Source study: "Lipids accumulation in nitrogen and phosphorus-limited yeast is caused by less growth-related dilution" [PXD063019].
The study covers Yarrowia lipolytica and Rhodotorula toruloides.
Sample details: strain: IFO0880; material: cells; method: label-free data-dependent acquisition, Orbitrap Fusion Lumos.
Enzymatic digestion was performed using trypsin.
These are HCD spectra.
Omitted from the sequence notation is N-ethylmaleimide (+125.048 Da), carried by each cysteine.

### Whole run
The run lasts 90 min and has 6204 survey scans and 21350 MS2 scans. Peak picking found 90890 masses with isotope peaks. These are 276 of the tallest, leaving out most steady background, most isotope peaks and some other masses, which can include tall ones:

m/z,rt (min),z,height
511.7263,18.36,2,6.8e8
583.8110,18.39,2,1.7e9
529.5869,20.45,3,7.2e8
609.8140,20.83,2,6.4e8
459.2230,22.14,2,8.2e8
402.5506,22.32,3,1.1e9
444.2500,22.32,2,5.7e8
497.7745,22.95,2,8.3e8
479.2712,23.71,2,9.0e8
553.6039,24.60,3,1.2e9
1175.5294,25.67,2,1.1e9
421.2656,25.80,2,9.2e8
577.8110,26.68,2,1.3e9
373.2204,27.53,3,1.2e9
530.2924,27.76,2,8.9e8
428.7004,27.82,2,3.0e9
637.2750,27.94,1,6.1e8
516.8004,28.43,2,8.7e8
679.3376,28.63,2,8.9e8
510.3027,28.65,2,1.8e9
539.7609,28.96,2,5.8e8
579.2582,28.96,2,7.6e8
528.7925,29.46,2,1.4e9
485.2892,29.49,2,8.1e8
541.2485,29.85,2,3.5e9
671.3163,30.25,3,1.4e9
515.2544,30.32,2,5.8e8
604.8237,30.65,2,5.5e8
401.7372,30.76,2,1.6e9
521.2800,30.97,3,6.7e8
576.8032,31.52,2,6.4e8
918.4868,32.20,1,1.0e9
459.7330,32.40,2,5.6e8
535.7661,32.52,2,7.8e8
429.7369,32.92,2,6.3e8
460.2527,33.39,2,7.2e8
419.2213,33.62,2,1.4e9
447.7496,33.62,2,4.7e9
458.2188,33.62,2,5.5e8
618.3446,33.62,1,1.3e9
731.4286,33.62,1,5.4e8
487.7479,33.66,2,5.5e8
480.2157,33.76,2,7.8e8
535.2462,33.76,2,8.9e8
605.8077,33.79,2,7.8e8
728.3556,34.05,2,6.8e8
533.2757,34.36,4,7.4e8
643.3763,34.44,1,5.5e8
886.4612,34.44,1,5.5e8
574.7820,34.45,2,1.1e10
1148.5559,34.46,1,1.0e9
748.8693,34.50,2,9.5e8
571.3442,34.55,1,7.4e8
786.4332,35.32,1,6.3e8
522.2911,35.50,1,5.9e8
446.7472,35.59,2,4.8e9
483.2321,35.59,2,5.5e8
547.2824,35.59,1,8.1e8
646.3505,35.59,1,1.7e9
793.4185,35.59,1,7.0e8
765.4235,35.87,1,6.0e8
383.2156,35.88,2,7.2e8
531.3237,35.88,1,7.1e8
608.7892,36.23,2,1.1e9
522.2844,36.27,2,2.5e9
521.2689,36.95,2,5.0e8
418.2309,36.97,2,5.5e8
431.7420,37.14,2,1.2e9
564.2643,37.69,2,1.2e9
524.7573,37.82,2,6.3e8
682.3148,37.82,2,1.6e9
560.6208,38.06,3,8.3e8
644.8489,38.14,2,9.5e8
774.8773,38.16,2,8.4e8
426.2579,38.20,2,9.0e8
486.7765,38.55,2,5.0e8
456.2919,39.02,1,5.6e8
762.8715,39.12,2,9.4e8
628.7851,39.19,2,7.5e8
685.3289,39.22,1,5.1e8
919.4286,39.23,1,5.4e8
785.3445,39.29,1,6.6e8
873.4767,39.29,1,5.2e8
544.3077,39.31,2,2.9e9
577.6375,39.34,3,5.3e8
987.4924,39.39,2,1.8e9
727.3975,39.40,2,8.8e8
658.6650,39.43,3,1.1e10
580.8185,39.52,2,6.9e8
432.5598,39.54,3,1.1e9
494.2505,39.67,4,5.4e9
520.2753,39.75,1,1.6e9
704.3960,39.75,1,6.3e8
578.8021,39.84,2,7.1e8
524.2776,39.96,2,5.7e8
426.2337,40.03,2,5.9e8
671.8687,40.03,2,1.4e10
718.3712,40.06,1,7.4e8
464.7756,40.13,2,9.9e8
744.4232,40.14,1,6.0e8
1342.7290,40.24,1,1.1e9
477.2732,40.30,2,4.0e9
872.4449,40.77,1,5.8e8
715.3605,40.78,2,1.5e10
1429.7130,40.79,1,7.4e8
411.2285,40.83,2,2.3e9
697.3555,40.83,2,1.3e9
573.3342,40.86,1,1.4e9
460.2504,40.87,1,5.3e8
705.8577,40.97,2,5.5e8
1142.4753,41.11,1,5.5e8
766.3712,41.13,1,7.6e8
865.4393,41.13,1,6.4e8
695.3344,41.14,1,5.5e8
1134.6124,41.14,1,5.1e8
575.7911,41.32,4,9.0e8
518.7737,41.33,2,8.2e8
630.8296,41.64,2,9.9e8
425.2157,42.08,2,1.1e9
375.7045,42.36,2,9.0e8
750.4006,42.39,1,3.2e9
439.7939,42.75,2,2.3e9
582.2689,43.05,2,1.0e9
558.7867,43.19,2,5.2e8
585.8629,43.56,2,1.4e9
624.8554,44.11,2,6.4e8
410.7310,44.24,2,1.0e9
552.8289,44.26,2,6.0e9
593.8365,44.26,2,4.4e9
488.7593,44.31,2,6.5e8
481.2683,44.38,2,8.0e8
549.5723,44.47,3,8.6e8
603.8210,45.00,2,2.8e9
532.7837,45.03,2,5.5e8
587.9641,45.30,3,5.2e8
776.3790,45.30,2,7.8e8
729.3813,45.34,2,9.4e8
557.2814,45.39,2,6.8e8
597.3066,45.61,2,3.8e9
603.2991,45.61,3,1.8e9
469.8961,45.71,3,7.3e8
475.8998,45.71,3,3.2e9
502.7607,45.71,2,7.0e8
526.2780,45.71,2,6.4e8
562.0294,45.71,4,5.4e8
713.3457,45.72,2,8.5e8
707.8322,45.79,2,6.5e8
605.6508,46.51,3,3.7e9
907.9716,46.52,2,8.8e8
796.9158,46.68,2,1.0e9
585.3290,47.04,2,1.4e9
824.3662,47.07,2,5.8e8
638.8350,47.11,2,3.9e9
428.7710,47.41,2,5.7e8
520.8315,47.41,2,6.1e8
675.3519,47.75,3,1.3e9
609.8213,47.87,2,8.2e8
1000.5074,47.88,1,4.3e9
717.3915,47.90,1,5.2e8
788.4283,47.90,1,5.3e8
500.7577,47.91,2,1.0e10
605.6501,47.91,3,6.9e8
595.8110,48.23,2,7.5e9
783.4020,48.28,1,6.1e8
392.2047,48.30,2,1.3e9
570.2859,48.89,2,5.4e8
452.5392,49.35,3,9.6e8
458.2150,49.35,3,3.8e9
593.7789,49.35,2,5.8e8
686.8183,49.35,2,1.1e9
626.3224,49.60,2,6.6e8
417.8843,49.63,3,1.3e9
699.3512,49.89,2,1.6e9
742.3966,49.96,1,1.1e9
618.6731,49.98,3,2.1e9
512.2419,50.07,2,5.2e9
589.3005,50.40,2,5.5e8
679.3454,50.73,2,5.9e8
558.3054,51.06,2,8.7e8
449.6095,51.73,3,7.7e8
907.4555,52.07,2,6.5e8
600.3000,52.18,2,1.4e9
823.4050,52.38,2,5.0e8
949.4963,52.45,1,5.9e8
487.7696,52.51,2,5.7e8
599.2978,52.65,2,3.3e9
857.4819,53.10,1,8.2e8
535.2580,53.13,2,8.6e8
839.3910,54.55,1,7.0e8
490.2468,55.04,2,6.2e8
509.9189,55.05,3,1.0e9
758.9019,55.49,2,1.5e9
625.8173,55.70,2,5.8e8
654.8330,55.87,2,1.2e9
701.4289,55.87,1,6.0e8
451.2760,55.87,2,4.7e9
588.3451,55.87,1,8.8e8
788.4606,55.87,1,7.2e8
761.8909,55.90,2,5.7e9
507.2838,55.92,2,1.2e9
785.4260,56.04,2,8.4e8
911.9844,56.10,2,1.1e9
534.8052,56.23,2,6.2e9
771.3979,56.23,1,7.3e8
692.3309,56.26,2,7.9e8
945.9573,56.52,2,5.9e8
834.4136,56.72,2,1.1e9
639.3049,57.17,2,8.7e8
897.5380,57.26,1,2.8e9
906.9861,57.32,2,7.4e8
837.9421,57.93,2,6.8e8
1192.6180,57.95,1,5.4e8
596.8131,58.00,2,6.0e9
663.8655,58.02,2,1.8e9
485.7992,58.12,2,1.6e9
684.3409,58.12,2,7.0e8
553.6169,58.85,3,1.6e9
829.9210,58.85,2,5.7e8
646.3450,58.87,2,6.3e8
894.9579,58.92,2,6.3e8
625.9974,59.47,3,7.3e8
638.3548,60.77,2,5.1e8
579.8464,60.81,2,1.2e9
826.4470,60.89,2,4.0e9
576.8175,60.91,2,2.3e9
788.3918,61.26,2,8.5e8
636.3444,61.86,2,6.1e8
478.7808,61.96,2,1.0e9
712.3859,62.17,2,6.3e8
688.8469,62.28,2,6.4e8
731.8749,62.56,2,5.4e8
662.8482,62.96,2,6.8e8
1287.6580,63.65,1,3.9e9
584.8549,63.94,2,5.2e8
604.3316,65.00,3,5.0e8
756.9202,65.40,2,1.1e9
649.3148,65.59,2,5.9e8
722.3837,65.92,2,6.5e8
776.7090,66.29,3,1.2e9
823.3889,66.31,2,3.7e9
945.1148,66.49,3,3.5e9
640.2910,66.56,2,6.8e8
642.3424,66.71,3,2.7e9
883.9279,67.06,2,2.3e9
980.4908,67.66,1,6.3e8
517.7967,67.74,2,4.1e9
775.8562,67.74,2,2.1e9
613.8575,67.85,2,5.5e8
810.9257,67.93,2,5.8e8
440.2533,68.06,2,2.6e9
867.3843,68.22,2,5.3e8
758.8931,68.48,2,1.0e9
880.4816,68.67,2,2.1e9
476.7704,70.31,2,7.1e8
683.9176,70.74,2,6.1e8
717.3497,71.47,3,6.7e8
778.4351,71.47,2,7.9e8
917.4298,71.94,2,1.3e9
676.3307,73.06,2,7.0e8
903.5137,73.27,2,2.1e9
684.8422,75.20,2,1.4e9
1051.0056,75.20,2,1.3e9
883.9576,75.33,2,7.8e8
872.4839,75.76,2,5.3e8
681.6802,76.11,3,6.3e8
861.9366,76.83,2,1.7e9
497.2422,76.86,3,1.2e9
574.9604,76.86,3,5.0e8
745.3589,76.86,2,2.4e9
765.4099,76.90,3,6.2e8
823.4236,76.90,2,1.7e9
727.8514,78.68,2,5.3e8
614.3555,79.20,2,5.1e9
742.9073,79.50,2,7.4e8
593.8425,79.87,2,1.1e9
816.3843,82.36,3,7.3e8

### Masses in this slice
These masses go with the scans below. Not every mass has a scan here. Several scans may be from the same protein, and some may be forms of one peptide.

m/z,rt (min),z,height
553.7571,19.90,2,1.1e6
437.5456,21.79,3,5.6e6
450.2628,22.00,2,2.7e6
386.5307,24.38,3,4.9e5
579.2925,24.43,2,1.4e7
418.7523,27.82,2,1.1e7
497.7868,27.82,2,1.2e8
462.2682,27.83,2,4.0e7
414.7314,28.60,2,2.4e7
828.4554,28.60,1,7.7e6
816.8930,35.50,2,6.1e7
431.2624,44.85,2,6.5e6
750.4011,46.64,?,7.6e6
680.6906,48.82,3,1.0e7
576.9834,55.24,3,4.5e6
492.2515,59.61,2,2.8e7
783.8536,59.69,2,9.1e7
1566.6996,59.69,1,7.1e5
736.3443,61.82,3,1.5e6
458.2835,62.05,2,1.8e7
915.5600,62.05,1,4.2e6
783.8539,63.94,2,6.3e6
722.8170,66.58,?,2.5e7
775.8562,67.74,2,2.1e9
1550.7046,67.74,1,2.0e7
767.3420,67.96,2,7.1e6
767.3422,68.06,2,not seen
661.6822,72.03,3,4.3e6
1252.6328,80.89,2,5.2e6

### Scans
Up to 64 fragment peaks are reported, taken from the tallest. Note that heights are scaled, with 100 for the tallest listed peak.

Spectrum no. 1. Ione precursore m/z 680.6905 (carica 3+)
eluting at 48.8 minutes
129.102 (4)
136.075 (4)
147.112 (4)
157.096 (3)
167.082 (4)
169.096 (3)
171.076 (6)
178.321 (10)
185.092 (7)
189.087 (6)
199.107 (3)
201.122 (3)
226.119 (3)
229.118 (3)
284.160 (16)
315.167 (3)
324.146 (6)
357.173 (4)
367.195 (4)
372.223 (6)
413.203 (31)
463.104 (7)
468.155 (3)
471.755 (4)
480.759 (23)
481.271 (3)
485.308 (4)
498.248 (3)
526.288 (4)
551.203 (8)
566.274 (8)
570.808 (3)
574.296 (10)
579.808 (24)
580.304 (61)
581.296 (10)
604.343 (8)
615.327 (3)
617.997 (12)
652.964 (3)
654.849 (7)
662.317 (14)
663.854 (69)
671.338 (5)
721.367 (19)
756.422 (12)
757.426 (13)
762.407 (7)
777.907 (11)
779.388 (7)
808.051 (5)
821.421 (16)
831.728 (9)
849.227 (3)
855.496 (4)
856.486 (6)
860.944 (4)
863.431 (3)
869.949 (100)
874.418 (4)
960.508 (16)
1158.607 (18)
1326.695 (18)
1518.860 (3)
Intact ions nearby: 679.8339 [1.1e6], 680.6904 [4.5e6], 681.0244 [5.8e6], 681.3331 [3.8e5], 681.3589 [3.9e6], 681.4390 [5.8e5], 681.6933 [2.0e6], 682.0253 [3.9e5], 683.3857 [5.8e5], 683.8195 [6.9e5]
Top candidate: STLPSLDPAPTPTSATAERK [99%]
Fragment annotation: 129.10 [y1-H2O], 147.11 [y1], 157.10 [internal PS-CO], 167.08 [internal PS-H2O], 169.10 [internal PA], 171.08 [b2-H2O], 185.09 [internal PS], 189.09 [b2], 199.11 [internal PT], 201.12 [internal SL], 229.12 [internal LD], 284.16 [b3-H2O], 357.17 [internal PTSA], 367.20 [internal PAPT], 413.20 [internal PSLD], 471.76 [y9-H2O++], 480.76 [y9++], 570.81 [y11-H2O++], 579.81 [y11++], 580.30 [y17+++], 604.34 [y5], 615.33 [y12++], 618.00 [y18+++], 654.85 [y13-H2O++], 663.85 [y13++], 721.37 [y14++], 762.41 [y7], 777.91 [y15++], 821.42 [y16++], 860.94 [y17-H2O++], 869.95 [y17++], 960.51 [y9], 1158.61 [y11], 1326.70 [y13]

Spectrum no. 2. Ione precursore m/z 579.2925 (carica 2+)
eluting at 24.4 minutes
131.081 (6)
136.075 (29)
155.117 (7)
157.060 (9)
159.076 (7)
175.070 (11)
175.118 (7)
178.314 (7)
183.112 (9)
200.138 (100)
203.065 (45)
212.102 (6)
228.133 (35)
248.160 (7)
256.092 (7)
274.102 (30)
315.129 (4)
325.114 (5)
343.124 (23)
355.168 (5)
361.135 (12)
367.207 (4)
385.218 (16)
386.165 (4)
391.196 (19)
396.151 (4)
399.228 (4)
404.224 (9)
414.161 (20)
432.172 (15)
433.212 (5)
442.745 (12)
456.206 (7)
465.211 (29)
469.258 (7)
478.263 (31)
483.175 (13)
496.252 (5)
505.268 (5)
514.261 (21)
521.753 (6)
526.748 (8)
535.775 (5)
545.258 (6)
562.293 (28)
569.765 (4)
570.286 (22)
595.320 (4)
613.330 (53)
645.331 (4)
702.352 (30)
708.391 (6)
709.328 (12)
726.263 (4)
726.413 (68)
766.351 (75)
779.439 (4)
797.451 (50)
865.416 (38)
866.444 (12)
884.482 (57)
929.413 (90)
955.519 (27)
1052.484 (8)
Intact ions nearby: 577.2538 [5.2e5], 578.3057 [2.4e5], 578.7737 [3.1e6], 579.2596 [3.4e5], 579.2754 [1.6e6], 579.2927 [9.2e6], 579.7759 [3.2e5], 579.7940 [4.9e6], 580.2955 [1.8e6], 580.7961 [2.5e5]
Top candidate: SDASAIVEHTK [99%]
Fragment annotation: 131.08 [internal AS-CO], 159.08 [internal AS], 175.07 [a2], 203.07 [b2], 248.16 [y2], 256.09 [b3-H2O], 274.10 [b3], 343.12 [b4-H2O], 361.14 [b4], 367.21 [y3-H2O], 385.22 [y3], 399.23 [y7++], 414.16 [b5-H2O], 432.17 [b5], 442.75 [y8++], 469.26 [y9-H2O++], 478.26 [y9++], 496.25 [y4-H2O], 514.26 [y4], 535.78 [y10++], 545.26 [b6], 570.29 [precursor-H2O++], 595.32 [y5-H2O], 613.33 [y5], 726.41 [y6], 779.44 [y7-H2O], 797.45 [y7], 884.48 [y8], 955.52 [y9]

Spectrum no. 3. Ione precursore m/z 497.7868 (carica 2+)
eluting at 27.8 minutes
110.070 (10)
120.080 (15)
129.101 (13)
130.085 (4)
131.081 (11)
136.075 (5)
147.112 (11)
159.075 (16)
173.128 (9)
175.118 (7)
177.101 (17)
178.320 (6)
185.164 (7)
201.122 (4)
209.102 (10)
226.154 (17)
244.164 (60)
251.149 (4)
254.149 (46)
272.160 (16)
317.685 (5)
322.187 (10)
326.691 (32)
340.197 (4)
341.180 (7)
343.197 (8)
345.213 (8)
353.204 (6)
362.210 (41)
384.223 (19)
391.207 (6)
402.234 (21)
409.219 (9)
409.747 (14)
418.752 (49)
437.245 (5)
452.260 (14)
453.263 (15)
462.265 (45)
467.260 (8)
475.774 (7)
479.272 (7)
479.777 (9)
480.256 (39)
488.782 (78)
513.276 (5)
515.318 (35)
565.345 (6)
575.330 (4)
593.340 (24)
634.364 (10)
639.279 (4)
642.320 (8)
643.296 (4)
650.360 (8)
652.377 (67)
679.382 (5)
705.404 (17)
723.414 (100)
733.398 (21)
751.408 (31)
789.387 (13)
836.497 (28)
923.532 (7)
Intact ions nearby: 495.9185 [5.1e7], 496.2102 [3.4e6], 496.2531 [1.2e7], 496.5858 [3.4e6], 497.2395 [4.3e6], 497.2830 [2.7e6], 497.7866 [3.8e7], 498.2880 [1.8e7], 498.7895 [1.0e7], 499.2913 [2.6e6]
Top candidate: ASIAHLGTPK [99%]
Fragment annotation: 110.07 [immonium H], 129.10 [y1-H2O], 130.09 [y1-NH3], 131.08 [a2], 147.11 [y1], 159.08 [b2], 173.13 [internal SI-CO], 201.12 [internal SI], 209.10 [internal AH], 226.15 [y2-H2O], 244.16 [y2], 251.15 [internal HL], 254.15 [b3-H2O], 272.16 [b3], 317.69 [y6-H2O++], 322.19 [internal IAH], 326.69 [y6++], 343.20 [b4], 345.21 [y3], 353.20 [y7-H2O++], 362.21 [y7++], 384.22 [y4-H2O], 402.23 [y4], 409.22 [internal SIAH], 409.75 [y8-H2O++], 418.75 [y8++], 452.26 [a5], 453.26 [y9-H2O++], 462.27 [y9++], 480.26 [b5], 488.78 [precursor-H2O++], 515.32 [y5], 565.35 [a6], 575.33 [b6-H2O], 593.34 [b6], 634.36 [y6-H2O], 650.36 [b7], 652.38 [y6], 705.40 [y7-H2O], 723.41 [y7], 733.40 [b8-H2O], 751.41 [b8], 836.50 [y8], 923.53 [y9]

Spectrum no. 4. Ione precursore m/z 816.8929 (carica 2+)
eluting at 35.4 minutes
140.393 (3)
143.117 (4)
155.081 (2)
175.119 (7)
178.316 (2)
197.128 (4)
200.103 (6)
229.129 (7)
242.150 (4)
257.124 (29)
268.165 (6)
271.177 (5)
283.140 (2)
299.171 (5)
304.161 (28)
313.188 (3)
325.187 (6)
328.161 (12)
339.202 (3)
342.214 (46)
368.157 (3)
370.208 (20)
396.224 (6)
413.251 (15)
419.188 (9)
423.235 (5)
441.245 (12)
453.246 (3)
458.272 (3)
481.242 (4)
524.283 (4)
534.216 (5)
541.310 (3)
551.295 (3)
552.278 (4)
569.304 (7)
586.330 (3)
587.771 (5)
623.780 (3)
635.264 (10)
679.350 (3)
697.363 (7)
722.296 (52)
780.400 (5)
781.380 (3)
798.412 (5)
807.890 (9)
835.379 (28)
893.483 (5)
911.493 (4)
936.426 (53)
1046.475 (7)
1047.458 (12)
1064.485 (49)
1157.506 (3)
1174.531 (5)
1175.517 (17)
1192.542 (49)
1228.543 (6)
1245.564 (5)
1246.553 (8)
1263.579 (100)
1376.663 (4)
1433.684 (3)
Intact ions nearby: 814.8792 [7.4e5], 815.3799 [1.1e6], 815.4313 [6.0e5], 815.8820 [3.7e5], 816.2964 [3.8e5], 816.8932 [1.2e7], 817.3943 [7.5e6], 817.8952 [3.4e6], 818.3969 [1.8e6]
Top candidate: AGAGIAQQTISTDDER [99%]
Fragment annotation: 175.12 [y1], 200.10 [b3], 229.13 [a4], 242.15 [internal AGI], 257.12 [b4], 299.17 [internal GAGI], 304.16 [y2], 313.19 [internal IAQ], 328.16 [internal AQQ], 342.21 [a5], 370.21 [b5], 413.25 [a6], 419.19 [y3], 423.24 [b6-H2O], 441.25 [b6], 534.22 [y4], 541.31 [a7], 551.30 [b7-H2O], 552.28 [b7-NH3], 569.30 [b7], 587.77 [y10-H2O++], 623.78 [y11-NH3++], 635.26 [y5], 679.35 [b8-H2O], 697.36 [b8], 722.30 [y6], 780.40 [b9-H2O], 781.38 [y15++], 798.41 [b9], 807.89 [precursor-H2O++], 835.38 [y7], 893.48 [b10-H2O], 911.49 [b10], 936.43 [y8], 1046.48 [y9-H2O], 1047.46 [y9-NH3], 1064.49 [y9], 1174.53 [y10-H2O], 1175.52 [y10-NH3], 1192.54 [y10], 1245.56 [y11-H2O], 1246.55 [y11-NH3], 1263.58 [y11], 1376.66 [y12], 1433.68 [y13]

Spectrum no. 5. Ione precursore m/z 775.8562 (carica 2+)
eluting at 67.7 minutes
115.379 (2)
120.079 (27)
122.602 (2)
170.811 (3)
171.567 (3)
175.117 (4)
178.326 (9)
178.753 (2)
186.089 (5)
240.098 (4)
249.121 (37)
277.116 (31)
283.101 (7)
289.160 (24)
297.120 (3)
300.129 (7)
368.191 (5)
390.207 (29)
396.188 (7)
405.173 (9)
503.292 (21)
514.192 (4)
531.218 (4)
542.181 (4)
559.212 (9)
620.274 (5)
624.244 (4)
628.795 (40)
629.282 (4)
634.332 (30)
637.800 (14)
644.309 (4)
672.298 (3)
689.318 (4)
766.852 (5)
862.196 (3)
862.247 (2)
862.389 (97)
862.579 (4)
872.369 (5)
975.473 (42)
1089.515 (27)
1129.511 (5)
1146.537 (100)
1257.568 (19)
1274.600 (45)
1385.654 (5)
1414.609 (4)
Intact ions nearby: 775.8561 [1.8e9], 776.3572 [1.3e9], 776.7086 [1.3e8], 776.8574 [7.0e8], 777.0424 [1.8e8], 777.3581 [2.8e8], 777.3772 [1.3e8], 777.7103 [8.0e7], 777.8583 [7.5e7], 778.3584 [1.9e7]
Top candidate: FEQGNLCMLTGGR [99%]
Fragment annotation: 120.08 [immonium F], 175.12 [y1], 249.12 [a2], 277.12 [b2], 289.16 [y3], 300.13 [internal QGN], 390.21 [y4], 405.17 [b3], 503.29 [y5], 559.21 [b5-NH3], 628.80 [y11-H2O++], 629.28 [y11-NH3++], 634.33 [y6], 637.80 [y11++], 672.30 [b6-NH3], 689.32 [b6], 766.85 [precursor-H2O++], 862.39 [y7], 975.47 [y8], 1089.52 [y9], 1129.51 [y10-NH3], 1146.54 [y10], 1257.57 [y11-NH3], 1274.60 [y11]

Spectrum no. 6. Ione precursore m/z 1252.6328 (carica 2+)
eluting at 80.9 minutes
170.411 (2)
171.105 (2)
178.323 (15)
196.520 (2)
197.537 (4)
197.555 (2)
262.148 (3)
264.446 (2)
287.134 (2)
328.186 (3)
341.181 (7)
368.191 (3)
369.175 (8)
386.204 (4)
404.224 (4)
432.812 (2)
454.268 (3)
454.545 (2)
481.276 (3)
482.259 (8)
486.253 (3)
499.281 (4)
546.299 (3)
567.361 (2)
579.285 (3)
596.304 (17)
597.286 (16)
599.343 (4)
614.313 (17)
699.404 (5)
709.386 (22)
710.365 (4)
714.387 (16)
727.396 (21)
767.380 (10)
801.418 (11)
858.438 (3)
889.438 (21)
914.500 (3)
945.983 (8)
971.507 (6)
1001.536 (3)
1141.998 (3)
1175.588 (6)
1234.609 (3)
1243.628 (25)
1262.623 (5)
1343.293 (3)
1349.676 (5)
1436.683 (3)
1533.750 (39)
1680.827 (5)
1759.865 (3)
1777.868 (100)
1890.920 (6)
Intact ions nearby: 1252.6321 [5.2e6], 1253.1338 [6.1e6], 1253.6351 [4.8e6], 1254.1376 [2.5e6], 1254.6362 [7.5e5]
Top candidate: QGTVLDIPFPSSSSSSLSPAAAAASR [99%]
Fragment annotation: 262.15 [y2], 287.13 [b3], 328.19 [internal VLD], 368.19 [b4-H2O], 369.18 [b4-NH3], 386.20 [b4], 404.22 [y4], 481.28 [b5-H2O], 482.26 [b5-NH3], 499.28 [b5], 546.30 [y6], 596.30 [b6-H2O], 597.29 [b6-NH3], 614.31 [b6], 699.40 [a7], 709.39 [b7-H2O], 710.37 [b7-NH3], 714.39 [y8], 727.40 [b7], 767.38 [y17++], 801.42 [y9], 889.44 [y19++], 914.50 [y10], 945.98 [y20++], 971.51 [b9], 1001.54 [y11], 1175.59 [y13], 1243.63 [precursor-H2O++], 1262.62 [y14], 1349.68 [y15], 1436.68 [y16], 1533.75 [y17], 1680.83 [y18], 1759.87 [y19-H2O], 1777.87 [y19], 1890.92 [y20]

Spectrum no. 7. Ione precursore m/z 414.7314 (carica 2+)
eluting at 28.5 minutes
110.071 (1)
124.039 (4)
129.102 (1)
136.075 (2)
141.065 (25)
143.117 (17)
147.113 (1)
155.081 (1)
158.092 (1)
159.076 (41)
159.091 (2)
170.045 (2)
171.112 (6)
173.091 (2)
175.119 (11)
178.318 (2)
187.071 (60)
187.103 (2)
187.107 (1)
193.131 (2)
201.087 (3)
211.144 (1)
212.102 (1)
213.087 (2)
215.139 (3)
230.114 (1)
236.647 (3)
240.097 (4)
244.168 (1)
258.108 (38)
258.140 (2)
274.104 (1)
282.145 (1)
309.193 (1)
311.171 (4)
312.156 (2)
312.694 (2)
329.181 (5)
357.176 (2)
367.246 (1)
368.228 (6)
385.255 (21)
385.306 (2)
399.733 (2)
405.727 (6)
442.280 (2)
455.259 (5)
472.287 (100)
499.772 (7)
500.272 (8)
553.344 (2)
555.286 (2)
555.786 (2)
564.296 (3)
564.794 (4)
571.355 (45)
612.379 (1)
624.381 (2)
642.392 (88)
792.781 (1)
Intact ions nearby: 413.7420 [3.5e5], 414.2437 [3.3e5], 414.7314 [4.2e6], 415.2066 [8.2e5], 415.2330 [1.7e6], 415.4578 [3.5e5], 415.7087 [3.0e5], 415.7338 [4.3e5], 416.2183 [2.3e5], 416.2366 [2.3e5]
Top candidate: GEAVSPLR [99%]
Fragment annotation: 143.12 [internal AV-CO], 158.09 [y1-NH3], 159.08 [a2], 171.11 [internal AV], 173.09 [internal EA-CO], 175.12 [y1], 187.07 [b2], 187.11 [internal VS], 201.09 [internal EA], 211.14 [internal PL], 230.11 [a3], 236.65 [y4++], 240.10 [b3-H2O], 258.11 [b3], 312.69 [y6-H2O++], 329.18 [a4], 357.18 [b4], 367.25 [y3-H2O], 368.23 [y3-NH3], 385.26 [y3], 405.73 [precursor-H2O++], 455.26 [y4-NH3], 472.29 [y4], 553.34 [y5-H2O], 571.36 [y5], 624.38 [y6-H2O], 642.39 [y6]

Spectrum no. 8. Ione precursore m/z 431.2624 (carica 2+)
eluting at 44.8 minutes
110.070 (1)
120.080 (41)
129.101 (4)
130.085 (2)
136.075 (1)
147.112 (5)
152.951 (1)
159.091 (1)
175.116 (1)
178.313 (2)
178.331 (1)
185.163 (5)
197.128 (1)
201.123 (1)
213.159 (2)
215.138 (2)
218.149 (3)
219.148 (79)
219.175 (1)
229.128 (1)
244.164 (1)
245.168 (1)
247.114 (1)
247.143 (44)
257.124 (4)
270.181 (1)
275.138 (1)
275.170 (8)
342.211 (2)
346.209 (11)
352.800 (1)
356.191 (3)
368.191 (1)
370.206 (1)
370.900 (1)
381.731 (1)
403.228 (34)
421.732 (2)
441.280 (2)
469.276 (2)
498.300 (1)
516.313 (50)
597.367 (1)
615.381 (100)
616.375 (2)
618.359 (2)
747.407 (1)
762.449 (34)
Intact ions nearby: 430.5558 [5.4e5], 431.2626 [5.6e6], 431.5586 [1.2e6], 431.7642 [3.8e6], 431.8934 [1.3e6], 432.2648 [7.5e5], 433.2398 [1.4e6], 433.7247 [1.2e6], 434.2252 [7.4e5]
Top candidate: VFVIGAGAK [99%]
Fragment annotation: 120.08 [immonium F], 129.10 [y1-H2O], 130.09 [y1-NH3], 147.11 [y1], 185.16 [internal VI-CO], 201.12 [y2-NH3], 213.16 [internal VI], 218.15 [y2], 219.15 [a2], 247.14 [b2], 257.12 [internal GAGA], 270.18 [internal VIG], 275.17 [y3], 346.21 [b3], 381.73 [y8++], 403.23 [y5], 441.28 [b4-H2O], 498.30 [b5-H2O], 516.31 [b5], 615.38 [y7], 762.45 [y8]

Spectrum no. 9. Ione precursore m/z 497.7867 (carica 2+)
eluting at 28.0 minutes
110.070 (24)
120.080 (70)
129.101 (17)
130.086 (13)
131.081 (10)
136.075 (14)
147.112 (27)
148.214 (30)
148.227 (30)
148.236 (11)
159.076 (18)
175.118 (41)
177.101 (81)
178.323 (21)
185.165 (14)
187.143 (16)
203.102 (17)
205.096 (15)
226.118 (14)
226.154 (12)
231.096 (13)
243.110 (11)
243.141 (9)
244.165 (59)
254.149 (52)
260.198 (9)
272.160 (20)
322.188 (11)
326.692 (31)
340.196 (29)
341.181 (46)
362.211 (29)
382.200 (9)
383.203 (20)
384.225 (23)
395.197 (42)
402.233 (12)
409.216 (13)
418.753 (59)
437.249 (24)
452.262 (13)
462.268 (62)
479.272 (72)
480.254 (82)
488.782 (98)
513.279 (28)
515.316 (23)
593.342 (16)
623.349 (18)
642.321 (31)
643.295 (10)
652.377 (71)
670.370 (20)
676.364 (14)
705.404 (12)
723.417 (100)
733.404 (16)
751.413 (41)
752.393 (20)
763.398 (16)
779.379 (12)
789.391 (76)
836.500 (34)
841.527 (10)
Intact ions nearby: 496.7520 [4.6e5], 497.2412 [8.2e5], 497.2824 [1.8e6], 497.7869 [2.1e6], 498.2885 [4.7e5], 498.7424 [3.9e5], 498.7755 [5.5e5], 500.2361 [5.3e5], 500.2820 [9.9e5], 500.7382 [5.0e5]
The same precursor as scan 3 and at about the same time. Shared peaks include scan 3's y5, y6, y6++, y7, y7++, y8, y8++ and y9++.
Top candidate: ASIAHLGTPK [99%]
Fragment annotation: 110.07 [immonium H], 129.10 [y1-H2O], 130.09 [y1-NH3], 131.08 [a2], 147.11 [y1], 159.08 [b2], 226.15 [y2-H2O], 244.17 [y2], 254.15 [b3-H2O], 272.16 [b3], 322.19 [internal IAH], 326.69 [y6++], 362.21 [y7++], 384.23 [y4-H2O], 402.23 [y4], 409.22 [internal SIAH], 418.75 [y8++], 452.26 [a5], 462.27 [y9++], 480.25 [b5], 488.78 [precursor-H2O++], 515.32 [y5], 593.34 [b6], 652.38 [y6], 705.40 [y7-H2O], 723.42 [y7], 733.40 [b8-H2O], 751.41 [b8], 836.50 [y8]

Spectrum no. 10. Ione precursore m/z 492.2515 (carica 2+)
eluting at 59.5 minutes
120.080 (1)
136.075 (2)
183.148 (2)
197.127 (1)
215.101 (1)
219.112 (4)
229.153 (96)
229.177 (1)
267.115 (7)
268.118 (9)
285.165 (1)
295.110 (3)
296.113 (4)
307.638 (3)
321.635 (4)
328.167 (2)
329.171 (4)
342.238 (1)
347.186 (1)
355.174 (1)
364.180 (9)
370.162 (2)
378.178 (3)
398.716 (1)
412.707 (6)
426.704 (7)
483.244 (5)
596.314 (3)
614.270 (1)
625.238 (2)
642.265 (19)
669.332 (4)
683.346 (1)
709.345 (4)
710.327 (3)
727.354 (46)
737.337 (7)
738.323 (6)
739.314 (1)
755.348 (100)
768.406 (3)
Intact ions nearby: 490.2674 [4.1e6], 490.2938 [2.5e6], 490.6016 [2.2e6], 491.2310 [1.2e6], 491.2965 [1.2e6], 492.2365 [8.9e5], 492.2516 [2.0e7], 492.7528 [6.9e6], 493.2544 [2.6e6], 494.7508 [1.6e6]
Top candidate: QRECLPL [85%] or none of these [15%]
Fragment annotation: 229.15 [y2], 285.17 [b2], 321.64 [b4++], 342.24 [y3], 378.18 [b5++], 426.70 [b6++], 483.24 [precursor-H2O++], 614.27 [a4], 625.24 [b4-NH3], 642.27 [b4], 727.35 [a5], 737.34 [b5-H2O], 738.32 [b5-NH3], 755.35 [b5]

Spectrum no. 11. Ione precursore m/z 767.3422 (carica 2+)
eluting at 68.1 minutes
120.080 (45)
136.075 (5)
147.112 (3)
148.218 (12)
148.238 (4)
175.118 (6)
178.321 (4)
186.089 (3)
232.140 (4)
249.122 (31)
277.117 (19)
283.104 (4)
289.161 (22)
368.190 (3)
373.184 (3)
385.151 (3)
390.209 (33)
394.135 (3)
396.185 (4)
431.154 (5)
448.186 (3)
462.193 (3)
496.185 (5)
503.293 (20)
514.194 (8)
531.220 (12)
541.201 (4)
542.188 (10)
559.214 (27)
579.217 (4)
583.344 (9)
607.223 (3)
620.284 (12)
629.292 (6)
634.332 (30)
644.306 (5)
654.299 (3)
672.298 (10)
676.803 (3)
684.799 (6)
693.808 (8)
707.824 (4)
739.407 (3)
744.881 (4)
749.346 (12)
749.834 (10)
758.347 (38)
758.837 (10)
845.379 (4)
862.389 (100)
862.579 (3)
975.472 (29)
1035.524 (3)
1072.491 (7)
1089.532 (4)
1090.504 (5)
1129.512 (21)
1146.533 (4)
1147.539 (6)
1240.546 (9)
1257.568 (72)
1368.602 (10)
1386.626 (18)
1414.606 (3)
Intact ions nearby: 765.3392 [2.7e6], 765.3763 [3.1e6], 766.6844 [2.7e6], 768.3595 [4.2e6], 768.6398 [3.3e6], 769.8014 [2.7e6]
Relative to scan 5, the neutral mass is about 17.03 Da lighter. Shared peaks include that scan's b2, y1, y3, y4, y5, y6, y7 and y8. Moved by the same mass, divided by the ion's charge: scan 5's b6 to 672.30, y9 to 1072.49, y10 to 1129.51, y11 to 1257.57, y11++ to 629.29.
Top candidate: FEQGN[-17.0265]LCMLTGGR [70%] or FEQ[-17.0265]GNLCMLTGGR [5%] or none of these [25%]
Fragment annotation (best match): 120.08 [immonium F], 175.12 [y1], 186.09 [internal QG], 232.14 [y2], 249.12 [a2], 277.12 [b2], 283.10 [internal QGN[-17.0265]], 289.16 [y3], 373.18 [y4-NH3], 390.21 [y4], 396.19 [internal QGN[-17.0265]L], 462.19 [b4], 496.19 [internal GN[-17.0265]LC], 503.29 [y5], 531.22 [a5], 541.20 [b5-H2O], 542.19 [b5-NH3], 559.21 [b5], 620.28 [y11-H2O++], 629.29 [y11++], 634.33 [y6], 644.31 [a6], 672.30 [b6], 684.80 [y12-H2O++], 693.81 [y12++], 758.84 [precursor-NH3++], 862.39 [y7], 975.47 [y8], 1072.49 [y9], 1129.51 [y10], 1240.55 [y11-NH3], 1257.57 [y11], 1368.60 [y12-H2O]

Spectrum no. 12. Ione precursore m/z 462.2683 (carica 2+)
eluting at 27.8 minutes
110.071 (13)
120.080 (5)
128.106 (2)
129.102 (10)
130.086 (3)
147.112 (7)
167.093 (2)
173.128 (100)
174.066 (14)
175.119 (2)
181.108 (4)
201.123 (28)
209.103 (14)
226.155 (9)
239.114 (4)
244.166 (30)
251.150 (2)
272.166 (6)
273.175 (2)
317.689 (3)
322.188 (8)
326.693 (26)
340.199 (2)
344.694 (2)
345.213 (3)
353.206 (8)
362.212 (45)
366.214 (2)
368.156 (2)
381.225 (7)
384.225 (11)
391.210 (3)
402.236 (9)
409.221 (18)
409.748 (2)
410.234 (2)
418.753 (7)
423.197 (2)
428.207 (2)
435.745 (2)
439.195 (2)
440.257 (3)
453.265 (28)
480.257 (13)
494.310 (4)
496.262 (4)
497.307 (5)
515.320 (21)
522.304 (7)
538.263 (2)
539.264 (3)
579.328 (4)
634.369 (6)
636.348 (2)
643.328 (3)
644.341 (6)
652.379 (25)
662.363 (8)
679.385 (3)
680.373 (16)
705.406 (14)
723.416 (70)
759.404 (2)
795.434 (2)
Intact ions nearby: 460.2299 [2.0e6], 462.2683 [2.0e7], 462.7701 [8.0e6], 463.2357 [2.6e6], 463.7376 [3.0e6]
Relative to scan 9, this peptide measures about 71.04 Da lighter. The two peak together, so the shorter may have broken off the longer in the ion source. The peaks in common include that scan's y2, y4, y5, y6, y6++, y7, y7++ and y8++. Moved by the same mass: scan 9's b3 to 201.12 (b2 here), b5 to 409.22 (b4 here), b6 to 522.30 (b5 here), b8 to 680.37 (b7 here).
Top candidate: SIAHLGTPK [99%]
Fragment annotation: 110.07 [immonium H], 129.10 [y1-H2O], 130.09 [y1-NH3], 147.11 [y1], 173.13 [a2], 181.11 [internal AH-CO], 201.12 [b2], 209.10 [internal AH], 226.16 [y2-H2O], 244.17 [y2], 251.15 [internal HL], 317.69 [y6-H2O++], 322.19 [internal IAH], 326.69 [y6++], 345.21 [y3], 353.21 [y7-H2O++], 362.21 [y7++], 381.23 [a4], 384.23 [y4-H2O], 391.21 [b4-H2O], 402.24 [y4], 409.22 [b4], 409.75 [y8-H2O++], 418.75 [y8++], 453.27 [precursor-H2O++], 494.31 [a5], 497.31 [y5-H2O], 515.32 [y5], 522.30 [b5], 579.33 [b6], 634.37 [y6-H2O], 652.38 [y6], 662.36 [b7-H2O], 680.37 [b7], 705.41 [y7-H2O], 723.42 [y7]

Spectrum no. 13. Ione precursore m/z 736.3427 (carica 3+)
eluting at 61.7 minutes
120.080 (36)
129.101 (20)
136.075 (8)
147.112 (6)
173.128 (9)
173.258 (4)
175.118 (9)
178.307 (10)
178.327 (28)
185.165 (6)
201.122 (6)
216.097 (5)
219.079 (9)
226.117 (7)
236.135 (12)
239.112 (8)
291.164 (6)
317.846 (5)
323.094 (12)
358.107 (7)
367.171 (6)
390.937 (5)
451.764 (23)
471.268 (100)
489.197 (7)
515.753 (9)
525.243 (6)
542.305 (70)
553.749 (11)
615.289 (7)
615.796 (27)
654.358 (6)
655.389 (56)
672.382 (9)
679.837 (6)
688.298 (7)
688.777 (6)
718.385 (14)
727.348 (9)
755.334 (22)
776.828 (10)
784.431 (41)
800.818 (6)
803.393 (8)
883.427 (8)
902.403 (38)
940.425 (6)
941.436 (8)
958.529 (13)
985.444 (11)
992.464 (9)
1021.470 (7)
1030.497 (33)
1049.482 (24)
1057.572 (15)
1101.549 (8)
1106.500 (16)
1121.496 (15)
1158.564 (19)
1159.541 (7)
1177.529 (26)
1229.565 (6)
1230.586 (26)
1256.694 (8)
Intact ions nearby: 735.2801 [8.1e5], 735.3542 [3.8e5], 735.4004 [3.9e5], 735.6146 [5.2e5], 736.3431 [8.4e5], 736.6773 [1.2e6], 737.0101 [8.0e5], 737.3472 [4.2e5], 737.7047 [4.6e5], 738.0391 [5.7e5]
Top candidate: no reliable match

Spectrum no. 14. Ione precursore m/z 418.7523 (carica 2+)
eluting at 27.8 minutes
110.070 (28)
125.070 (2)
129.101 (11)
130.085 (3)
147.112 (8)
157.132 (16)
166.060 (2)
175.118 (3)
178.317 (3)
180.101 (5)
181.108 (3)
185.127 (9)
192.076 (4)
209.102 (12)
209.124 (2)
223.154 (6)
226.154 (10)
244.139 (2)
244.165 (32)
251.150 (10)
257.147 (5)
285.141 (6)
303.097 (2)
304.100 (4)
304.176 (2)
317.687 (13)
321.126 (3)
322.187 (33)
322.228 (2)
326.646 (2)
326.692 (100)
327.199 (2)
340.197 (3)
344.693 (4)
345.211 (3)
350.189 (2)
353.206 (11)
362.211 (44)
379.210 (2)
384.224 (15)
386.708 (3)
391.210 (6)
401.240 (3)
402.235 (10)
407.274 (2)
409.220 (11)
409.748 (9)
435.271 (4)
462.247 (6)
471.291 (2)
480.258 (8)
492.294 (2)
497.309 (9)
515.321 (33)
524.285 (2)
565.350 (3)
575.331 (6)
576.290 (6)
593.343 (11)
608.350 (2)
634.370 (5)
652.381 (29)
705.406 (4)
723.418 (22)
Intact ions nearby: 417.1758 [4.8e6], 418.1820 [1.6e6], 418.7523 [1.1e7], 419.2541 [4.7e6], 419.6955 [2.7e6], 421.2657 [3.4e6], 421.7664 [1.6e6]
Against scan 12, the neutral mass is about 87.03 Da lighter. The two peak together, so the shorter may have broken off the longer in the ion source. Recurring here: scan 12's y2, y3, y4, y5, y6, y6++, y7 and y7++. Moved by the same mass: that scan's b4 to 322.19 (b3 here), b5 to 435.27 (b4 here), b6 to 492.29 (b5 here), b7 to 593.34 (b6 here).
Top candidate: IAHLGTPK [99%]
Fragment annotation: 110.07 [immonium H], 129.10 [y1-H2O], 130.09 [y1-NH3], 147.11 [y1], 157.13 [a2], 181.11 [internal AH-CO], 185.13 [b2], 209.10 [internal AH], 223.15 [internal HL-CO], 226.15 [y2-H2O], 244.17 [y2], 251.15 [internal HL], 304.18 [b3-H2O], 317.69 [y6-H2O++], 322.19 [b3], 326.69 [y6++], 327.20 [y3-H2O], 345.21 [y3], 353.21 [y7-H2O++], 362.21 [y7++], 379.21 [internal AHLG], 384.22 [y4-H2O], 402.24 [y4], 407.27 [a4], 409.22 [internal HLGT], 409.75 [precursor-H2O++], 435.27 [b4], 492.29 [b5], 497.31 [y5-H2O], 515.32 [y5], 565.35 [a6], 575.33 [b6-H2O], 593.34 [b6], 634.37 [y6-H2O], 652.38 [y6], 705.41 [y7-H2O], 723.42 [y7]

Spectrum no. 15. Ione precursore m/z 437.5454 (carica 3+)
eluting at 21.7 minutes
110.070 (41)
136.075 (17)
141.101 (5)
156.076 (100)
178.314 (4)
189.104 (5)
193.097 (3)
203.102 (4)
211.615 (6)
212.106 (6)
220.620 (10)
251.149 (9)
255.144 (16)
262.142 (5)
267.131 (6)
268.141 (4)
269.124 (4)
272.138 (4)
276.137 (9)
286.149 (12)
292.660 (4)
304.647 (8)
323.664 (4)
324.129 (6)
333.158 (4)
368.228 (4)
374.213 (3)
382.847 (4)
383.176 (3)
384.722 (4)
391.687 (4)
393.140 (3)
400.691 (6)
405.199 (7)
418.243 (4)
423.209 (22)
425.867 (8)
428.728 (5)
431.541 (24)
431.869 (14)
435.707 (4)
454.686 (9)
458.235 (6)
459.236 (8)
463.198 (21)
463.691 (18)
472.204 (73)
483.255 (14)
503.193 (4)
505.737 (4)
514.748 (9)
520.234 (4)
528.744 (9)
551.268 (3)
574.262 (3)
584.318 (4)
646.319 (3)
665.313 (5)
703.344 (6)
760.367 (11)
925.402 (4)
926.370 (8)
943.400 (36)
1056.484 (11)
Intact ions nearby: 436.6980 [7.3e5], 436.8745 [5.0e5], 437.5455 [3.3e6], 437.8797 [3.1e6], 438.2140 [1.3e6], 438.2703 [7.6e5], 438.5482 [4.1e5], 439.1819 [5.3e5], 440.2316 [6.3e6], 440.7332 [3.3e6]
Top candidate: ERHQGGYDIVH [99%]
Fragment annotation: 110.07 [immonium H], 136.08 [immonium Y], 156.08 [y1], 203.10 [b3-H2O++], 212.11 [b3++], 255.14 [y2], 267.13 [b4-H2O++], 268.14 [b2-H2O], 269.12 [b2-NH3], 276.14 [b4++], 286.15 [b2], 304.65 [b5++], 323.66 [y5++], 333.16 [b6++], 368.23 [y3], 393.14 [internal GGYD], 405.20 [b3-H2O], 423.21 [b3], 431.54 [precursor-H2O+++], 431.87 [precursor-NH3+++], 435.71 [y8-H2O++], 463.20 [b8-H2O++], 463.69 [b8-NH3++], 472.20 [b8++], 483.26 [y4], 520.23 [b9-NH3++], 528.74 [b9++], 551.27 [b4], 646.32 [y5], 665.31 [b6], 703.34 [y6], 760.37 [y7], 926.37 [b8-NH3], 943.40 [b8], 1056.48 [b9]

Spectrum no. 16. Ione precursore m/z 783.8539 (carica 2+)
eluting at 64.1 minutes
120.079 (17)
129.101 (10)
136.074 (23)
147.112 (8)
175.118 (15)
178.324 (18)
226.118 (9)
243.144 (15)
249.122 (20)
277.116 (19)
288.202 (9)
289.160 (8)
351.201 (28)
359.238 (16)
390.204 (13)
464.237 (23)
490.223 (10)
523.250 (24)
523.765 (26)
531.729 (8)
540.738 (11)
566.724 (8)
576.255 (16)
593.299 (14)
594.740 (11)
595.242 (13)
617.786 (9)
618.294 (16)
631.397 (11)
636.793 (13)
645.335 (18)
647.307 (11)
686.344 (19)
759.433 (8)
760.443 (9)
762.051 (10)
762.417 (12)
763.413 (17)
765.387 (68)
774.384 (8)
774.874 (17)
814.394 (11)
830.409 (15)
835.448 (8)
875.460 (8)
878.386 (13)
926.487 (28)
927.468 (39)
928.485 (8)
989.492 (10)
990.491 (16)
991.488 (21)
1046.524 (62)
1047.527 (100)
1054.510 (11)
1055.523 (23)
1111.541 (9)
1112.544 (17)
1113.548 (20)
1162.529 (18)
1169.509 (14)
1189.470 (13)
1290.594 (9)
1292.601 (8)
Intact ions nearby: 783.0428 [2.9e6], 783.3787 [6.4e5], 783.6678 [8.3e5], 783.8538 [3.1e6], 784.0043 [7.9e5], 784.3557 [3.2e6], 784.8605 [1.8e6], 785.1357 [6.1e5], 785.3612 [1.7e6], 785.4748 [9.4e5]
Relative to scan 5, this peptide measures about 16.00 Da heavier. The peaks in common include scan 5's b2, y1, y3 and y4. Shifted by that mass: that scan's y7 to 878.39, y10 to 1162.53, y11 to 1290.59.
Top candidate: FEQGNLCM[+15.9949]LTGGR [90%]
Fragment annotation: 120.08 [immonium F], 175.12 [y1], 249.12 [a2], 277.12 [b2], 289.16 [y3], 390.20 [y4], 636.79 [y11-H2O++], 878.39 [y7], 927.47 [y8-CH4SO], 1162.53 [y10], 1290.59 [y11]

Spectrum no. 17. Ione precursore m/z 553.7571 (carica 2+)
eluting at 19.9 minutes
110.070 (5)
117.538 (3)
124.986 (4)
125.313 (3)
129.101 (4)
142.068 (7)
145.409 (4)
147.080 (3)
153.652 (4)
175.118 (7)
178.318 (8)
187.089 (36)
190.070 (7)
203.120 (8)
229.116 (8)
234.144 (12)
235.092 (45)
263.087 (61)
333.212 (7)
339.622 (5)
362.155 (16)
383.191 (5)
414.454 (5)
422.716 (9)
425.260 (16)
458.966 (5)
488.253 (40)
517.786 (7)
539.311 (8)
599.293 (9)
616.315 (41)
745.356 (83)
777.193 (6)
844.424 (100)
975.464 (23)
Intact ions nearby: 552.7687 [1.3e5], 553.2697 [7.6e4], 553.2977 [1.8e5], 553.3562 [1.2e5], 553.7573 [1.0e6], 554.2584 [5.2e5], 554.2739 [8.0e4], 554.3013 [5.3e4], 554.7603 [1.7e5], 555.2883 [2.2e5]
Top candidate: MMVEQGQQR [99%]
Fragment annotation: 175.12 [y1], 229.12 [internal VE], 235.09 [a2], 263.09 [b2], 362.16 [b3], 422.72 [y7++], 488.25 [y4], 599.29 [y5-NH3], 616.32 [y5], 745.36 [y6], 844.42 [y7], 975.46 [y8]

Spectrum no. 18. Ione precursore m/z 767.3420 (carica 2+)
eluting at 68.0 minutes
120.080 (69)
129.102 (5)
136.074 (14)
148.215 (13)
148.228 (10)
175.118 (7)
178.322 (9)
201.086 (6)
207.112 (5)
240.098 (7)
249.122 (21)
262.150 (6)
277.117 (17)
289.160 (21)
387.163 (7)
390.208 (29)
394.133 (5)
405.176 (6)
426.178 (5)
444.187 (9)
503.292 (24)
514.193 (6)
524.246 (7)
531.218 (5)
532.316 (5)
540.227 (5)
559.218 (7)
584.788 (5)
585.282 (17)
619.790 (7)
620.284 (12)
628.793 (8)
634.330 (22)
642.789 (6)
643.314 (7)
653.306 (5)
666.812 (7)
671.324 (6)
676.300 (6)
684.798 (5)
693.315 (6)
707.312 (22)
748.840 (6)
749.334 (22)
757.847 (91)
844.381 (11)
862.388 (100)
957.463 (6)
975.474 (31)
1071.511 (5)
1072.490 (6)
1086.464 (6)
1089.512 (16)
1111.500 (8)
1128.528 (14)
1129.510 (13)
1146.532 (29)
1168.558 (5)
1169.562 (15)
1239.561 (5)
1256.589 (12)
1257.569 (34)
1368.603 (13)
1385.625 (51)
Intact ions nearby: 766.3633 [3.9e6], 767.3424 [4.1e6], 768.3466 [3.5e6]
Relative to scan 5, the neutral mass is about 17.03 Da lighter. Shared peaks include that scan's b3, y1, y3, y4, y5, y6, y7 and y8. Shifted by that mass: that scan's y9 to 1072.49, y10 to 1129.51, y11 to 1257.57.
Top candidate: FEQGN[-17.0265]LCMLTGGR [70%] or none of these [30%]
Fragment annotation: 120.08 [immonium F], 175.12 [y1], 249.12 [a2], 277.12 [b2], 289.16 [y3], 387.16 [b3-H2O], 390.21 [y4], 405.18 [b3], 444.19 [b4-H2O], 503.29 [y5], 531.22 [a5], 559.22 [b5], 620.28 [y11-H2O++], 634.33 [y6], 684.80 [y12-H2O++], 844.38 [y7-H2O], 862.39 [y7], 957.46 [y8-H2O], 975.47 [y8], 1072.49 [y9], 1111.50 [y10-H2O], 1129.51 [y10], 1239.56 [y11-H2O], 1257.57 [y11], 1368.60 [y12-H2O]

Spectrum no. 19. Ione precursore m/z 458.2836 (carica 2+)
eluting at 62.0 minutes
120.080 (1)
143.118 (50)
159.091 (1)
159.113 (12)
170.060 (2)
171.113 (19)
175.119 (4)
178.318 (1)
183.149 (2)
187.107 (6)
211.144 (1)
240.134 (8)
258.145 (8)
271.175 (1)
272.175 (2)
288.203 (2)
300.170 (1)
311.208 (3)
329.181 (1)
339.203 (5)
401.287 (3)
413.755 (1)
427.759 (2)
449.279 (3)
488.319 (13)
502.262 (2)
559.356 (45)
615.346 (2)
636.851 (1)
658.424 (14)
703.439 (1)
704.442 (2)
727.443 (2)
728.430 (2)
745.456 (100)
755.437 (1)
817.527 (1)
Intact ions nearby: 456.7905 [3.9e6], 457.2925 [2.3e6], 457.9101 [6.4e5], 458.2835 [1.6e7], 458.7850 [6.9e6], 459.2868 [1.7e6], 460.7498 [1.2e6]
Top candidate: AVSVASLLR [99%]
Fragment annotation: 143.12 [a2], 159.11 [internal VS-CO], 171.11 [b2], 175.12 [y1], 187.11 [internal VS], 240.13 [b3-H2O], 258.15 [b3], 271.18 [y2-NH3], 288.20 [y2], 339.20 [b4-H2O], 401.29 [y3], 449.28 [precursor-H2O++], 488.32 [y4], 559.36 [y5], 658.42 [y6], 727.44 [y7-H2O], 728.43 [y7-NH3], 745.46 [y7]

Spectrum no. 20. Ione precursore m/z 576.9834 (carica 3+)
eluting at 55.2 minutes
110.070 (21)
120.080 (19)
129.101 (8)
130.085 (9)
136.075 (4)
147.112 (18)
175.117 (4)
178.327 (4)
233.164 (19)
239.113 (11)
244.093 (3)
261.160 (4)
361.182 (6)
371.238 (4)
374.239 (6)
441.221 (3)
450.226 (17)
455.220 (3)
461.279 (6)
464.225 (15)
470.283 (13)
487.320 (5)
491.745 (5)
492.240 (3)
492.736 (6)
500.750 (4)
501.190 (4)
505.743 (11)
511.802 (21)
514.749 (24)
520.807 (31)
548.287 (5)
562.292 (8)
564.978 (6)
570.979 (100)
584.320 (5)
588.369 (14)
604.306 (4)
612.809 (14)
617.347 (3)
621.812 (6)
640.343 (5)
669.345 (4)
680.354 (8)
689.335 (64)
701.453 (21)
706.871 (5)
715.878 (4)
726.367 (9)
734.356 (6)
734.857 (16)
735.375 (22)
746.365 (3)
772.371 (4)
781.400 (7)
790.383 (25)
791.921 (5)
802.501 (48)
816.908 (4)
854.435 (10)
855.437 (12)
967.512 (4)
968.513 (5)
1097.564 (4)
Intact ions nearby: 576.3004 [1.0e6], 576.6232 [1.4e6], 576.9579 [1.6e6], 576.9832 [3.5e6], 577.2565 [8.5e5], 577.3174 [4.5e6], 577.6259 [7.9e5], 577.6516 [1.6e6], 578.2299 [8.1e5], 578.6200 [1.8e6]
Top candidate: GRVNFDTHTITLGGLK [99%]
Fragment annotation: 110.07 [immonium H], 120.08 [immonium F], 129.10 [y1-H2O], 130.09 [y1-NH3], 147.11 [y1], 239.11 [internal TH], 374.24 [y4], 455.22 [b8-H2O++], 461.28 [y9-H2O++], 464.23 [b8++], 470.28 [y9++], 487.32 [y5], 505.74 [b9-H2O++], 511.80 [y10-H2O++], 514.75 [b9++], 520.81 [y10++], 570.98 [precursor-H2O+++], 588.37 [y6], 612.81 [b11-H2O++], 621.81 [b11++], 669.35 [b12-H2O++], 689.34 [b6], 701.45 [y7], 706.87 [b13++], 726.37 [b14-H2O++], 735.38 [b14++], 772.37 [b7-H2O], 790.38 [b7], 791.92 [b15++], 802.50 [y8]

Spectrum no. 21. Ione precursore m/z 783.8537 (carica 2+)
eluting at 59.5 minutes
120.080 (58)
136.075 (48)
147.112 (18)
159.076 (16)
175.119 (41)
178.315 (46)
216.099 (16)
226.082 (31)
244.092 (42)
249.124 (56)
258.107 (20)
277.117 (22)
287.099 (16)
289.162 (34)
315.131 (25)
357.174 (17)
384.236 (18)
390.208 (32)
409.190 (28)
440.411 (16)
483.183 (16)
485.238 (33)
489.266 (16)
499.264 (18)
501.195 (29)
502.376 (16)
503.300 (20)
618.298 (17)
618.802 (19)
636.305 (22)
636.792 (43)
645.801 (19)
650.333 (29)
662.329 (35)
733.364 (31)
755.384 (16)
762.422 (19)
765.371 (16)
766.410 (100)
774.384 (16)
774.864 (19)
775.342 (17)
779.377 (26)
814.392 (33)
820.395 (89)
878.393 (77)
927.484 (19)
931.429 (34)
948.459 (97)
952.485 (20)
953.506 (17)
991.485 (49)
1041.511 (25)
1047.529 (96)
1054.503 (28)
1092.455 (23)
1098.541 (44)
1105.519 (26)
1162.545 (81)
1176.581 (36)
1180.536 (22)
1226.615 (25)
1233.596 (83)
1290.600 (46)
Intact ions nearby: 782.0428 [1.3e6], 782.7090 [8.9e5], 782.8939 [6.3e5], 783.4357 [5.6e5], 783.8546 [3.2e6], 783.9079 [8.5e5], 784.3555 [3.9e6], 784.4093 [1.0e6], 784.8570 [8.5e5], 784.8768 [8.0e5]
The same precursor as scan 16, but 5 min earlier. Recurring here: scan 16's b2, y1, y3, y4, y7, y10 and y11.
Top candidate: FEQGNLCM[+15.9949]LTGGR [99%]
Fragment annotation: 120.08 [immonium F], 175.12 [y1], 216.10 [internal TGG], 249.12 [a2], 277.12 [b2], 289.16 [y3], 315.13 [internal EQG], 390.21 [y4], 503.30 [y5], 636.79 [y11-H2O++], 645.80 [y11++], 650.33 [y6], 774.86 [precursor-H2O++], 775.34 [precursor-NH3++], 814.39 [y7-CH4SO], 878.39 [y7], 991.49 [y8], 1098.54 [y10-CH4SO], 1105.52 [y9], 1162.55 [y10], 1290.60 [y11]

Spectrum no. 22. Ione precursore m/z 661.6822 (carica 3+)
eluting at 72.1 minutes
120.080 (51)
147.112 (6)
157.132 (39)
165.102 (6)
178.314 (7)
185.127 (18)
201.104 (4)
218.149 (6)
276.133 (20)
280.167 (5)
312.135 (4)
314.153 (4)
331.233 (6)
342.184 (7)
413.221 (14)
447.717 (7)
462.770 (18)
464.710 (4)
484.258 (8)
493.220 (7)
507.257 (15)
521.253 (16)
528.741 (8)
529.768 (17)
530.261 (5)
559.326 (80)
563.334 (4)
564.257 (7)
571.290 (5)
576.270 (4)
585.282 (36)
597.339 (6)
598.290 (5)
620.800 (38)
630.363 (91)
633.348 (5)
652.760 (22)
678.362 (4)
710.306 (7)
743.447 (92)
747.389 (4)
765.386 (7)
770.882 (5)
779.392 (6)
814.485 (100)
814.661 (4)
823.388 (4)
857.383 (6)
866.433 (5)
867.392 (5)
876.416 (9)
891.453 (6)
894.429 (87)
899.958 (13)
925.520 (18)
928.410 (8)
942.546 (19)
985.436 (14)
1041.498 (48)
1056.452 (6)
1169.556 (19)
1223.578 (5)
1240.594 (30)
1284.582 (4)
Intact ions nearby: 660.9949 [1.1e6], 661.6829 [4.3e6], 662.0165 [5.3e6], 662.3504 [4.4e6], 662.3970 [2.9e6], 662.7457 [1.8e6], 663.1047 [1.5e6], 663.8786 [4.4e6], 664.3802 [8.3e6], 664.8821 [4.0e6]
Top candidate: AILQHDSEFQAIAPMLAK [99%]
Fragment annotation: 120.08 [immonium F], 147.11 [y1], 157.13 [a2], 185.13 [b2], 218.15 [y2], 276.13 [internal FQ], 280.17 [y5++], 331.23 [y3], 342.18 [internal PML], 413.22 [internal IAPM], 447.72 [b8++], 521.25 [b9++], 559.33 [y5], 563.33 [b5], 585.28 [b10++], 620.80 [b11++], 630.36 [y6], 678.36 [b6], 743.45 [y7], 765.39 [b7], 770.88 [y14-NH3++], 779.39 [y14++], 814.49 [y8], 866.43 [a8], 876.42 [b8-H2O], 891.45 [y16-NH3++], 894.43 [b8], 899.96 [y16++], 925.52 [y9-NH3], 942.55 [y9], 1041.50 [b9], 1169.56 [b10], 1240.59 [b11]

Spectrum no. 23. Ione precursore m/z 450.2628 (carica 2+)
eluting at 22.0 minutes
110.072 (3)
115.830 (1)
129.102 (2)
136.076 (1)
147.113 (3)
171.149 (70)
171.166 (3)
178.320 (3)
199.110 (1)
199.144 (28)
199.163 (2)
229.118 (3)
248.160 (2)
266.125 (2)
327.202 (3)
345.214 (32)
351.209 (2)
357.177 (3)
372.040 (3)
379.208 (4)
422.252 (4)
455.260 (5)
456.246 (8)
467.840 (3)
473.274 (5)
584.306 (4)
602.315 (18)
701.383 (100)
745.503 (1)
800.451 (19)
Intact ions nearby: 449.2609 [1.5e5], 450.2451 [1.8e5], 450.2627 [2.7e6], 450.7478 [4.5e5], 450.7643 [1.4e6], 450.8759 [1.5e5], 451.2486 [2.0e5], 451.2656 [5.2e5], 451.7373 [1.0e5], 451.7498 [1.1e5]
Top candidate: VVVEQPTK [99%]
Fragment annotation: 129.10 [y1-H2O], 147.11 [y1], 171.15 [a2], 199.14 [b2], 229.12 [internal VE], 248.16 [y2], 327.20 [y3-H2O], 345.21 [y3], 357.18 [internal VEQ], 455.26 [y4-H2O], 456.25 [y4-NH3], 473.27 [y4], 584.31 [y5-H2O], 602.32 [y5], 701.38 [y6], 800.45 [y7]

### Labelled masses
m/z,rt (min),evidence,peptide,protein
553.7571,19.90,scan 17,MMVEQGQQR,D-fructose-6-phosphate amidotransferase (A0A511KC35)
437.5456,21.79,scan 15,ERHQGGYDIVH,40S ribosomal protein S4 (A0A2T0AHZ5)
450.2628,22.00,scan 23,VVVEQPTK,Pre-rRNA-processing protein RIX1 (A0A0K3CJB4)
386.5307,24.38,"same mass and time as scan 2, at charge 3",SDASAIVEHTK,D-fructose-6-phosphate amidotransferase (A0A511KC35)
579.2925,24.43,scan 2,SDASAIVEHTK,D-fructose-6-phosphate amidotransferase (A0A511KC35)
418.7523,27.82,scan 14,IAHLGTPK,Voltage gated chloride channel domain-containing protein (A0A0K3CJH0)
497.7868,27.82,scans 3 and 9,ASIAHLGTPK,Voltage gated chloride channel domain-containing protein (A0A0K3CJH0)
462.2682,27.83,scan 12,SIAHLGTPK,Voltage gated chloride channel domain-containing protein (A0A0K3CJH0)
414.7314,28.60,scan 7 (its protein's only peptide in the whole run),GEAVSPLR,Sperm nuclear basic protein PL-I isoform PLIb (A0A0K3CCE6) (rests on one peptide)
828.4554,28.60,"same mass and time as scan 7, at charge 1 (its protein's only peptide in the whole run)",GEAVSPLR,Sperm nuclear basic protein PL-I isoform PLIb (A0A0K3CCE6) (rests on one peptide)
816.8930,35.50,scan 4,AGAGIAQQTISTDDER,a variant or close relative of D-fructose-6-phosphate amidotransferase (A0A511KC35)
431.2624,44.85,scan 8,VFVIGAGAK,40S ribosomal protein S4 (A0A2T0AHZ5)
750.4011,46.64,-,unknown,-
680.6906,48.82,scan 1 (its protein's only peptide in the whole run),STLPSLDPAPTPTSATAERK,GTPase (A0A0K3C9D0) (rests on one peptide)
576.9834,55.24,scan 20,GRVNFDTHTITLGGLK,D-fructose-6-phosphate amidotransferase (A0A511KC35)
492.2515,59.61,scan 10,QRECLPL,40S ribosomal protein S4 (A0A2T0AHZ5)
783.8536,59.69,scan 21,FEQGNLCM[+15.9949]LTGGR,40S ribosomal protein S4 (A0A2T0AHZ5)
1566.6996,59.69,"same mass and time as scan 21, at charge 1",FEQGNLCM[+15.9949]LTGGR,40S ribosomal protein S4 (A0A2T0AHZ5)
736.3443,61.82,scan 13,unknown,-
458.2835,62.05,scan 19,AVSVASLLR,Pre-rRNA-processing protein RIX1 (A0A0K3CJB4)
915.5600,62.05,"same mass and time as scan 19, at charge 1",AVSVASLLR,Pre-rRNA-processing protein RIX1 (A0A0K3CJB4)
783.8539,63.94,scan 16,FEQGNLCM[+15.9949]LTGGR,40S ribosomal protein S4 (A0A2T0AHZ5)
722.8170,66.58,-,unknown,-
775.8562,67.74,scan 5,FEQGNLCMLTGGR,40S ribosomal protein S4 (A0A2T0AHZ5)
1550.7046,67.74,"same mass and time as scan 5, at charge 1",FEQGNLCMLTGGR,40S ribosomal protein S4 (A0A2T0AHZ5)
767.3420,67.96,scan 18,FEQGN[-17.0265]LCMLTGGR (uncertain),"40S ribosomal protein S4 (A0A2T0AHZ5), if the peptide is right"
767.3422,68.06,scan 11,FEQGN[-17.0265]LCMLTGGR (uncertain),"40S ribosomal protein S4 (A0A2T0AHZ5), if the peptide is right"
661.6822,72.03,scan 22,AILQHDSEFQAIAPMLAK,D-fructose-6-phosphate amidotransferase (A0A511KC35)
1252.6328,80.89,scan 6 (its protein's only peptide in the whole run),QGTVLDIPFPSSSSSSLSPAAAAASR,Mei4-dependent protein 6 (A0A2T0AF33) (rests on one peptide)

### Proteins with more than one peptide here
- Scans 2, 4, 17, 20 and 22: 5 peptides of D-fructose-6-phosphate amidotransferase (Rt10032_c03g1513, A0A511KC35) or of its close relatives.
- Scans 3, 9, 12 and 14: 3 peptides of Voltage gated chloride channel domain-containing protein (FGENESH: predicted gene_8.508, A0A0K3CJH0). These scans cover residues 73-82 of its 260 residues.
- Scans 5, 8, 10, 15, 16 and 21: 4 peptides of 40S ribosomal protein S4 (AAT19DRAFT_8696, A0A2T0AHZ5). These scans cover residues 38-44, 175-187, 199-209 and 225-233 of its 264 residues. Scans 11 and 18 may belong here too.
- Scans 19 and 23: 2 peptides of Pre-rRNA-processing protein RIX1 (FGENESH: predicted gene_8.306, A0A0K3CJB4). These scans cover residues 596-604 and 787-794 of its 817 residues.